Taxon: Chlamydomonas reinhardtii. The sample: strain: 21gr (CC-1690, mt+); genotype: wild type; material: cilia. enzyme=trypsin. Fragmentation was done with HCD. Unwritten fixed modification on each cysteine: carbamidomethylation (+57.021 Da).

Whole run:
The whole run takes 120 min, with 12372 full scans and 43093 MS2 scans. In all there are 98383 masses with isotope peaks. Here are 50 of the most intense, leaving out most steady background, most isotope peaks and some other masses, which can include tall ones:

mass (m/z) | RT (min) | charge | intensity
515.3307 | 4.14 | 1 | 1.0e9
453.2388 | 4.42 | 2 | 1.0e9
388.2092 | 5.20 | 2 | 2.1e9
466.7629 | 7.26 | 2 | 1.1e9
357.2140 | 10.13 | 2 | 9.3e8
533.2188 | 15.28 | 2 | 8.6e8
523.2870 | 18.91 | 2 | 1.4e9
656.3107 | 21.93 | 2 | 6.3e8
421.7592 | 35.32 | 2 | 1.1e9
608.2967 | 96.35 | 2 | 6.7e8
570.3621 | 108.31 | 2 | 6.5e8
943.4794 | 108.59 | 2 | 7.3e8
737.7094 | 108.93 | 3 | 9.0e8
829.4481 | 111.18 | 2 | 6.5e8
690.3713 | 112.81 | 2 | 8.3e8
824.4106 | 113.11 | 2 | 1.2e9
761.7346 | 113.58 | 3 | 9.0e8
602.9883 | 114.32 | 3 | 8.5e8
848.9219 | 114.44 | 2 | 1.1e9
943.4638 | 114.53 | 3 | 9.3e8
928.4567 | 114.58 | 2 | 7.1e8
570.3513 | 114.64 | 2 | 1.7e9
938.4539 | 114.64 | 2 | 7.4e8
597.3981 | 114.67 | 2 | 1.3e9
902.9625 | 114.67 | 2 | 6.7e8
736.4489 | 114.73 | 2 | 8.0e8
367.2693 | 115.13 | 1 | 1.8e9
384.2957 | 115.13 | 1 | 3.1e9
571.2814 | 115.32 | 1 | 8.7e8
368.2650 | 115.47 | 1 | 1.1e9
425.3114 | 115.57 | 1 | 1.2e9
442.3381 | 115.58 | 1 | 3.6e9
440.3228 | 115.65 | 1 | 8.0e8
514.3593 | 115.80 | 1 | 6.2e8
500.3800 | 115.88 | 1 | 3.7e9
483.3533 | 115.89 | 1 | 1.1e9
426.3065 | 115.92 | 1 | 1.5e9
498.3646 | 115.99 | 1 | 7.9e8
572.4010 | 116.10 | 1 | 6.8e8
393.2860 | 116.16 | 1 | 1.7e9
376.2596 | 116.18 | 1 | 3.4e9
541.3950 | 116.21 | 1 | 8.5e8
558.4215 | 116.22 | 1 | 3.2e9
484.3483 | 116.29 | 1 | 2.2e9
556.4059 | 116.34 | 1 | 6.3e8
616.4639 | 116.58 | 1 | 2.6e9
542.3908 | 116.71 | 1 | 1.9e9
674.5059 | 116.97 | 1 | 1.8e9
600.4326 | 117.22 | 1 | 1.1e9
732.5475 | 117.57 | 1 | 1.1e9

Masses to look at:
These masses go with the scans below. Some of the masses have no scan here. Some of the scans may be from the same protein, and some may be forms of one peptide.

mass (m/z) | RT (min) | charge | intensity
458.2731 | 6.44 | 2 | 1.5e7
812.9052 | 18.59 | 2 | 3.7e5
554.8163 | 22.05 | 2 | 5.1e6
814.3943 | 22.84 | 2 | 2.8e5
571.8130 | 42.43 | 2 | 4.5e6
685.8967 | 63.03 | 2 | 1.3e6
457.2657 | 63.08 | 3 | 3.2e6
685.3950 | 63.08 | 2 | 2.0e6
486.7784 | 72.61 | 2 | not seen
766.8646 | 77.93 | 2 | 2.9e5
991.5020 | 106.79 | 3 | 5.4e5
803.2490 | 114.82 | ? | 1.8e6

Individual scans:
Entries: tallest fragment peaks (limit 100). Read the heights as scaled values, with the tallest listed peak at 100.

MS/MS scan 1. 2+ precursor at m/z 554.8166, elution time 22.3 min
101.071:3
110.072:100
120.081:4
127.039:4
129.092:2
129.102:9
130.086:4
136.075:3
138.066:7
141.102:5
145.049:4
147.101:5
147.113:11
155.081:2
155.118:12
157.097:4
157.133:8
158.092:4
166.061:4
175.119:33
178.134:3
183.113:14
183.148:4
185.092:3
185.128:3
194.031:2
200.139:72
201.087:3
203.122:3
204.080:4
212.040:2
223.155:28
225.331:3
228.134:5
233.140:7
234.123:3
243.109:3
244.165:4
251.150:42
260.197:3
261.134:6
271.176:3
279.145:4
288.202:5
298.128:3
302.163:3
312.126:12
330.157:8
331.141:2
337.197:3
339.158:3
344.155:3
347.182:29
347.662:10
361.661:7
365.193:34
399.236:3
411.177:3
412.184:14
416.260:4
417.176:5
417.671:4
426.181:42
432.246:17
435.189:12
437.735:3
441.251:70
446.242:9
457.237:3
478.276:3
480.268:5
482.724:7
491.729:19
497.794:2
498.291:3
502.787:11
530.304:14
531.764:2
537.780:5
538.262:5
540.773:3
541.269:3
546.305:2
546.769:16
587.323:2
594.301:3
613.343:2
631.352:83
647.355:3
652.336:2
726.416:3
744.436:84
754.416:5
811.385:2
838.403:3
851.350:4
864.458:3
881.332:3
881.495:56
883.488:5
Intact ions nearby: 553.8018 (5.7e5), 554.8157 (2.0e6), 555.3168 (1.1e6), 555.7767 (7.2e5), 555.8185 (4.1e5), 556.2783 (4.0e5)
Marked peaks: y1 +R 175.119, y2 +L 288.202, y3 +Q 416.260, y4 +N 530.304, y5 +T 631.352, y6 +L 744.436, y7 +H 881.495, y7^2 441.251, y8^2 +I 497.794, b2 +NI 228.134, b3 +H 365.193, b4 +L 478.276, y1-17 158.092, y2-17 271.176, y3-17 399.236, y5-18 613.343, y7-18^2 432.246, a2 200.139, a3 337.197, precursor-17^2 546.305, int. IH-28 223.155, int. NQ 243.109, int. IH 251.150, int. TNQ 344.155, int. LTNQ 457.237, immonium Q 101.071, immonium H 110.072, y8^2+i 498.291
Peptide matches:
1. NIHLTNQLR, 99%

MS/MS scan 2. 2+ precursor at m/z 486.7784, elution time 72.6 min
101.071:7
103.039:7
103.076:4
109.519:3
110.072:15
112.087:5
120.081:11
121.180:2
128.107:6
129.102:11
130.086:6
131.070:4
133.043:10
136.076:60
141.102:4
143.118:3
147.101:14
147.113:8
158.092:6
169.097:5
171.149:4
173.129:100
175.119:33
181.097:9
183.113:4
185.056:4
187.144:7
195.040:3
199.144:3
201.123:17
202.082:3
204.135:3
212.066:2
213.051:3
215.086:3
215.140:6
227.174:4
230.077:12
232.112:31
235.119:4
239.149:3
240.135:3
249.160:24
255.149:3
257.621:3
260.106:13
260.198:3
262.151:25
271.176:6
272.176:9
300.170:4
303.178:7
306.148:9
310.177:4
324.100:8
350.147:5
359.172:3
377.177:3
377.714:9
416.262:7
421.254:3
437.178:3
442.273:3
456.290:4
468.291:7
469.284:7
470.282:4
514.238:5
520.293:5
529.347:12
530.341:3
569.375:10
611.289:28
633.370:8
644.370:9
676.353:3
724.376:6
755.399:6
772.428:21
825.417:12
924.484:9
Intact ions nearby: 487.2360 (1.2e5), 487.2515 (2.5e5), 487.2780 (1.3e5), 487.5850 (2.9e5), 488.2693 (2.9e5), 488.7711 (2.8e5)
Marked peaks: y1 +R 175.119, y2 +Q 303.178, y3 +L 416.262, y4 +L 529.347, y5 +D 644.370, y6 +Q 772.428, b2 +SI 201.123, y1-17 158.092, y6-17 755.399, y6-18^2 377.714, b2-18 183.113, a2 173.129, immonium Q 101.071, immonium R-17 112.087
Peptide matches:
1. SIQDLLQR, 99%
Probable second peptide in the scan: LYCVVTLPHDSR (3+), giving y2 262.151, y3 377.177, y4 514.238, y5 611.289, y6 724.376, y7 825.417

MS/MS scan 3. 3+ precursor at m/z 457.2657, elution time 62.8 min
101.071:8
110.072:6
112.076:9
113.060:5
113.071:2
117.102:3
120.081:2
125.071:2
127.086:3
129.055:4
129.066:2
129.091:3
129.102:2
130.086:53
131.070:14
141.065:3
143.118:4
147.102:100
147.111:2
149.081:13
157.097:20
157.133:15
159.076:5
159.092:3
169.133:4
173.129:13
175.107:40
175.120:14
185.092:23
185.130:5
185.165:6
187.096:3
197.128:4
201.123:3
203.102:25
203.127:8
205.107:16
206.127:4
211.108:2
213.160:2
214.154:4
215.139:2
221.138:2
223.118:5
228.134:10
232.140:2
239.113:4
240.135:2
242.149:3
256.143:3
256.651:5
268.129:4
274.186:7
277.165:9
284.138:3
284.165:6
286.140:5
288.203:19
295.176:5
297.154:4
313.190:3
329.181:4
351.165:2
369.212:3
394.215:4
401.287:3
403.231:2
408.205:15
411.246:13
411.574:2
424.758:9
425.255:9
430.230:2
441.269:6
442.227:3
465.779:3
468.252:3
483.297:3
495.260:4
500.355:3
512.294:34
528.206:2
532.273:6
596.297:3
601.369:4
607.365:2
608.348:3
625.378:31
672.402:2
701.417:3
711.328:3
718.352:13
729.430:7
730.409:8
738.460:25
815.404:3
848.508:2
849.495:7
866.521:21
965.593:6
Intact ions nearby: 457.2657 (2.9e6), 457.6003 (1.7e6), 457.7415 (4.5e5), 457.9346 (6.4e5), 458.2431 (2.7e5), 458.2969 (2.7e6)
Marked peaks: y1 +R 175.120, y2 +V 274.186, y3 +H 411.246, y3^2 206.127, y4 +T 512.294, y4^2 256.651, y5 +L 625.378, y5^2 313.190, y6 +I 738.460, y7 +Q 866.521, y8 +V 965.593, y8^2 483.297, b2 +TT 203.102, y3-17 394.215, y5-18 607.365, y5-17 608.348, y7-18 848.508, y7-17 849.495, y7-18^2 424.758, y7-17^2 425.255, b2-18 185.092, b3-18 286.140, a2 175.107, int. TVQ 329.181, int. TTVQ 430.230, immonium Q 101.071, immonium H 110.072
Peptide matches:
1. TTTTVQILTHVR, 99%
Probable second peptide in the scan: VPWEDLR (2+), giving b2 197.128, y2 288.203, y3 403.231, y4 532.273, y5 718.352, y6 815.404

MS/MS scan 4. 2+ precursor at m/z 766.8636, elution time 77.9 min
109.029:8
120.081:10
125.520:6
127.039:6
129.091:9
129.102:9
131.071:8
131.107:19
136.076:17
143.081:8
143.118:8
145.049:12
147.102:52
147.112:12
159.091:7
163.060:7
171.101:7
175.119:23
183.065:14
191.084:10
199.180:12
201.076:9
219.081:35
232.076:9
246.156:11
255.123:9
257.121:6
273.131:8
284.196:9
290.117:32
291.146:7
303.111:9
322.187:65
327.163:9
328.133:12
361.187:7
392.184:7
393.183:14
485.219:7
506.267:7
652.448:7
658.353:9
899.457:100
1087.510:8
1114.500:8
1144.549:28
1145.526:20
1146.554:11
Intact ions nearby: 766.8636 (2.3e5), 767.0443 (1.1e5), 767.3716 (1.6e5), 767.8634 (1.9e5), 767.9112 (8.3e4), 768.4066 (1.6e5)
Marked peaks: y1 +R 175.119, y6 658.353, y9 +PGS 899.457, y11 +GM 1087.510, y12 +G 1144.549, b2 +SM 219.081, b3 +A 290.117, b6-18 485.219, a2 191.084
Peptide matches:
1. SMAVGGMPGSPSGLER, 90%

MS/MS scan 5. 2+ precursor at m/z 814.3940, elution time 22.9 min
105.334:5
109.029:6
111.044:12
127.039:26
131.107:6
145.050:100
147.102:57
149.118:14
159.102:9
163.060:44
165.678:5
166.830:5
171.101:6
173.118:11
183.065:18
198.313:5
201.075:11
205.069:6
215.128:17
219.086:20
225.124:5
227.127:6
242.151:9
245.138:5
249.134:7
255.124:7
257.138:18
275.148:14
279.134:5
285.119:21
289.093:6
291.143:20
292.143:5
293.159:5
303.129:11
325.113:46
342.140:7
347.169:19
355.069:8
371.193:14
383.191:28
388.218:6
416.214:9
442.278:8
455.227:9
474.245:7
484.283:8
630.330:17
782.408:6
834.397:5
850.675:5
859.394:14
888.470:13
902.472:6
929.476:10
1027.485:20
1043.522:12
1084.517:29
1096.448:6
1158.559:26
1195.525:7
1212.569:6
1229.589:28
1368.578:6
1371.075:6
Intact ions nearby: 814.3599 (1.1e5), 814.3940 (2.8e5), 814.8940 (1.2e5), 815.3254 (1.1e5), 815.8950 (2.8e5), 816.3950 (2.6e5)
Marked peaks: y6 474.245, y8 +GV 630.330, y11 +GGD 859.394, y13 +PA 1027.485, y14 +G 1084.517, y15 +Q 1212.569, b4 303.129, b5 +L 416.214, y15-17 1195.525, b4-18 285.119, a5 388.218
Peptide matches:
1. TGSGLQGPAGGDGVGGAGGR, 90%

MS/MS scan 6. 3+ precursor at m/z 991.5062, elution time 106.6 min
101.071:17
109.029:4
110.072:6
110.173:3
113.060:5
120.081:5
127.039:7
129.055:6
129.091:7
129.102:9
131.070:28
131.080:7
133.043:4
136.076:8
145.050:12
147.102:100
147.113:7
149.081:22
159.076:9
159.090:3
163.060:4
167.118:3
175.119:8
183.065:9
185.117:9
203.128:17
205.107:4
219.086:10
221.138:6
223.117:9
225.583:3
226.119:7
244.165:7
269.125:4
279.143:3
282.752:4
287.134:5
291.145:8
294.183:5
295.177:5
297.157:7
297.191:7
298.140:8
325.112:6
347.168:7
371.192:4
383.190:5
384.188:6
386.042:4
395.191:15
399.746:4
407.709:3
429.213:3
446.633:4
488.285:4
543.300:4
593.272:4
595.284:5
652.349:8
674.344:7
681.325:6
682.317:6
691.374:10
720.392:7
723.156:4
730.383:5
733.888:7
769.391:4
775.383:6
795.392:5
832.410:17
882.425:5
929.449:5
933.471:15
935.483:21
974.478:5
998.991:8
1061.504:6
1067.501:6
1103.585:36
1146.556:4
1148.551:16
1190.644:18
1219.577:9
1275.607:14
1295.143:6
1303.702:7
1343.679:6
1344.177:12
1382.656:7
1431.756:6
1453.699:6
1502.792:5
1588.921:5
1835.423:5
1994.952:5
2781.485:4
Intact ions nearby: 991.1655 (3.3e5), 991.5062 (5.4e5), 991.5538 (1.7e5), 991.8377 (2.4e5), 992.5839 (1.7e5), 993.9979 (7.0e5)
Marked peaks: y1 +R 175.119, y4 +EIA 488.285, y6 +GE 674.344, y7 +T 775.383, y8 +G 832.410, y9 +T 933.471, y10 +Q 1061.504, y11 +S 1148.551, y12 +A 1219.577, y13 +Y 1382.656, y14 +A 1453.699, y19 1994.952, b2 +SA 159.076, b3 +Q 287.134, b4 +P 384.188, b7 +PAE 681.325, y8-18^2 407.709, b3-18 269.125, a2 131.080, immonium Q 101.071, immonium F 120.081, immonium Y 136.076
Peptide matches:
1. SAQPPAEPAKPPVTFAYASQTGTGEEIAR isolated at M+1, 90%

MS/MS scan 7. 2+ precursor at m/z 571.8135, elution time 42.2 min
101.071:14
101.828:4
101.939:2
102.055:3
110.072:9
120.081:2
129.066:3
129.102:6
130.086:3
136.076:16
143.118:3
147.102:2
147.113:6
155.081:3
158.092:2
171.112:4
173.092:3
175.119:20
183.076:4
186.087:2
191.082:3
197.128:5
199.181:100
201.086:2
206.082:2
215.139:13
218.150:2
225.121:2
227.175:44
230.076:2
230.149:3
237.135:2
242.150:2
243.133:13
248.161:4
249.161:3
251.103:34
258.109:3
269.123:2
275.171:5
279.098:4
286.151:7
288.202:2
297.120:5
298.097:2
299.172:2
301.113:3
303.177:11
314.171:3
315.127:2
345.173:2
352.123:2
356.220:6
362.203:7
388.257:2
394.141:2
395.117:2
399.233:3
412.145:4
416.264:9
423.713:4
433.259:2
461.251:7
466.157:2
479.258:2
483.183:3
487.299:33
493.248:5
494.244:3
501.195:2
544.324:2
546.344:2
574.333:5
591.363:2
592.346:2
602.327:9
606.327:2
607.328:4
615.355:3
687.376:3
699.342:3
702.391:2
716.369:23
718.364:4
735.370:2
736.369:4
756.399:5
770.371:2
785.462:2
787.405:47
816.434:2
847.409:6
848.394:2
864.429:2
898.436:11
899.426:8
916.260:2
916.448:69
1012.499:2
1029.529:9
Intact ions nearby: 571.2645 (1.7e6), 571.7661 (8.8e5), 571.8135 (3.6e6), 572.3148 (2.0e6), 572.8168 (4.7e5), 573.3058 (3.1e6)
Marked peaks: y1 +R 175.119, y2 +Q 303.177, y3 +L 416.264, y4 +A 487.299, y5 +D 602.327, y6 +N 716.369, y7 +A 787.405, y8 +E 916.448, y9 +L 1029.529, b2 +LL 227.175, b3 +E 356.220, y1-17 158.092, y2-17 286.151, y3-17 399.233, y6-17 699.342, y8-18 898.436, y8-17 899.426, y9-17 1012.499, a2 199.181, int. EA-28 173.092, int. EA-18 183.076, int. AN 186.087, int. EA 201.086, int. LE-28 215.139, int. LE-18 225.121, int. ND 230.076, int. LQ 242.150, int. LE 243.133, int. EAN-18 297.120, int. AND 301.113, int. LEA 314.171, int. EAN 315.127, immonium Q 101.071, immonium E 102.055
Peptide matches:
1. LLEANDALQR, 99%

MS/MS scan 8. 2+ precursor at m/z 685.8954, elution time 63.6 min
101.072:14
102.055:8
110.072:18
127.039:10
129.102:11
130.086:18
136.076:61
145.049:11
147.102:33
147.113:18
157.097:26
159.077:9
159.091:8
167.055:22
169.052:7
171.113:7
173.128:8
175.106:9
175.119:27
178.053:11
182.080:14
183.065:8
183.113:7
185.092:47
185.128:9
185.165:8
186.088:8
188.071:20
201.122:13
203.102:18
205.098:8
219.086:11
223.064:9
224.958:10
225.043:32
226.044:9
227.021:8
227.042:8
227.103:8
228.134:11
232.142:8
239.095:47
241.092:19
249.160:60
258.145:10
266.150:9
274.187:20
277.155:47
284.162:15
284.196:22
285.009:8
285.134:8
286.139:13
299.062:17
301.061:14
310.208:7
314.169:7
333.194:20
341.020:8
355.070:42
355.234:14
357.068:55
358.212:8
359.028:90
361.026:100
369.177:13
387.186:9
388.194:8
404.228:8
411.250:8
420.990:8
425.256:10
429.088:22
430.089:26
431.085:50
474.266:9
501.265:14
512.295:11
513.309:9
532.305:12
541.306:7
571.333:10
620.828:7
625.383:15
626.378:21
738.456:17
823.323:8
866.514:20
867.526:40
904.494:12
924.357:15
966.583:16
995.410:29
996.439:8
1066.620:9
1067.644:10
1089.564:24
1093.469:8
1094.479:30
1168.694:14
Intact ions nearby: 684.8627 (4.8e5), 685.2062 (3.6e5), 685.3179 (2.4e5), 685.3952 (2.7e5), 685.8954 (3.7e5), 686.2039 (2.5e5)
Marked peaks: y1 +R 175.119, y2 +V 274.187, y3 +H 411.250, y4 +T 512.295, y5 +L 625.383, y6 +I 738.456, y7 +Q 866.514, y9 +TV 1066.620, b2 +TT 203.102, y7-17^2 425.256, b2-18 185.092, b3-18 286.139, b4-18 387.186, a2 175.106, immonium Q 101.072, immonium H 110.072
Peptide matches:
1. TTTTVQILTHVR isolated at M+1, 90%

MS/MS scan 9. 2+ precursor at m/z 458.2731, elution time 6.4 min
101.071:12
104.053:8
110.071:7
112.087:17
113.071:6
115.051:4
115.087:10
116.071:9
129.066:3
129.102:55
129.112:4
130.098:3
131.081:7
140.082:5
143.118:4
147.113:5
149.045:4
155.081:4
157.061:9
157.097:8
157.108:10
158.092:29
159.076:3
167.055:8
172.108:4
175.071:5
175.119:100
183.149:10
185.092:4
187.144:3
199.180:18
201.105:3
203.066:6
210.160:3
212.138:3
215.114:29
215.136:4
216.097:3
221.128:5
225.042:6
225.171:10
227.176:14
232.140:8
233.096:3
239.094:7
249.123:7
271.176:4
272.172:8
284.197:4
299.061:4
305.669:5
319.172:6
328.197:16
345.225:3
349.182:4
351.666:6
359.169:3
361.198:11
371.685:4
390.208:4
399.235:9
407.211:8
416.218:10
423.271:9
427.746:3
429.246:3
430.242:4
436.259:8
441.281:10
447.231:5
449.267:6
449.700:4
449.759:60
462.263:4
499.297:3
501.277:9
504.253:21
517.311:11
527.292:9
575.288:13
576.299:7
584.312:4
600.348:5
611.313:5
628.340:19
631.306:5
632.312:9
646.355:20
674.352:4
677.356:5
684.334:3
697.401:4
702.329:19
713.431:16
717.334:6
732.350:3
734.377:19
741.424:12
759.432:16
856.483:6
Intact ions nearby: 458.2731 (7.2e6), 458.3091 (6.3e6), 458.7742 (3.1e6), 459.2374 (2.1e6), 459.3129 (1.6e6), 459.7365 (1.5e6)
Marked peaks: y1 +R 175.119, y4 +QTL 517.311, y5 +E 646.355, y6 +I 759.432, b3 +RIE 399.235, b4 +Q 527.292, b5 +T 628.340, b6 +L 741.424, y1-18 157.108, y1-17 158.092, y2-17 271.176, y4-18 499.297, b5-17 611.313, b5-18^2 305.669, a1 129.112, a5 600.348, a6 713.431, precursor-18^2 449.267, precursor-17^2 449.759, immonium Q 101.071, immonium R-17 112.087
Peptide matches:
1. RIEQTLR, 99%

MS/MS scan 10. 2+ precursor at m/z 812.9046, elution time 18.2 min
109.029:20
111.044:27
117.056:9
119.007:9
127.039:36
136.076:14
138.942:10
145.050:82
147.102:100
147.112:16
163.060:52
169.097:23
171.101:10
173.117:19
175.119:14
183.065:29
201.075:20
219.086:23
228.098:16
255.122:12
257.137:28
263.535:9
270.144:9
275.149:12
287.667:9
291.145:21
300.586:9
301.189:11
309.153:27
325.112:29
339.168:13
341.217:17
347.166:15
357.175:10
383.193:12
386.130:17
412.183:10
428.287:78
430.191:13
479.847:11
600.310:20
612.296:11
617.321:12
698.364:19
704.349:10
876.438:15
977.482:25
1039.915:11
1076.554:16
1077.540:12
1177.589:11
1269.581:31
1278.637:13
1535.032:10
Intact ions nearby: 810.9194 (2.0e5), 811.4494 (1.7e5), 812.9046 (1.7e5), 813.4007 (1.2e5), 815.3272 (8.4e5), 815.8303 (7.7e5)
Marked peaks: y1 +K 147.112, y6 617.321, y7 +S 704.349, y9 +TA 876.438, y10 +T 977.482, y11 +V 1076.554, y12 +T 1177.589, y13 +T 1278.637, b3-18 228.098, b5-18 430.191
Peptide matches:
1. SSATTTVTTASAAEAQK, 90%

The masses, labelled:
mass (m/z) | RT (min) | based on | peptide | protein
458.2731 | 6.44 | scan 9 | RIEQTLR | CCDC113/CCDC96 coiled-coil domain-containing protein (A0A2K3DWC0)
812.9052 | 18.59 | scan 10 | SSATTTVTTASAAEAQK | Ion transport domain-containing protein (A0A2K3DAR0)
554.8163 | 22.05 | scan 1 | NIHLTNQLR | CCDC113/CCDC96 coiled-coil domain-containing protein (A0A2K3DWC0)
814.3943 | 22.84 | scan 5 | TGSGLQGPAGGDGVGGAGGR | Ion transport domain-containing protein (A0A2K3DAR0)
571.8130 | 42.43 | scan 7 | LLEANDALQR | CCDC113/CCDC96 coiled-coil domain-containing protein (A0A2K3DWC0)
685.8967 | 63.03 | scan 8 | TTTTVQILTHVR isolated at M+1 | CCDC113/CCDC96 coiled-coil domain-containing protein (A0A2K3DWC0)
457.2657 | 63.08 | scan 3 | TTTTVQILTHVR | CCDC113/CCDC96 coiled-coil domain-containing protein (A0A2K3DWC0)
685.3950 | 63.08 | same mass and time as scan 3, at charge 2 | TTTTVQILTHVR | CCDC113/CCDC96 coiled-coil domain-containing protein (A0A2K3DWC0)
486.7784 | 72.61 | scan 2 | SIQDLLQR | Uncharacterized protein (A0A2K3E4Z5)
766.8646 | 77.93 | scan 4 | SMAVGGMPGSPSGLER | Uncharacterized protein (A0A2K3E4Z5)
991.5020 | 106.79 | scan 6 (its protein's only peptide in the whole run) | SAQPPAEPAKPPVTFAYASQTGTGEEIAR isolated at M+1 | Methionine synthase reductase (A0A2K3CUX5) (rests on one peptide)
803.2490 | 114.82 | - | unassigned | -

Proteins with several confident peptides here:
- Scans 1, 3, 7, 8 and 9: 4 peptides of CCDC113/CCDC96 coiled-coil domain-containing protein (CHLRE_03g160050v5, A0A2K3DWC0). These scans cover residues 166-175, 297-312 and 354-365 of its 490 residues.
- Scans 2 and 4: 2 peptides of Uncharacterized protein (CHLRE_01g004200v5, A0A2K3E4Z5). These scans cover residues 51-58 and 808-823 of its 1031 residues.
- Scans 5 and 10: 2 peptides of Ion transport domain-containing protein (CHLRE_10g444850v5, A0A2K3DAR0). These scans cover residues 1370-1389 and 2220-2236 of its 3838 residues.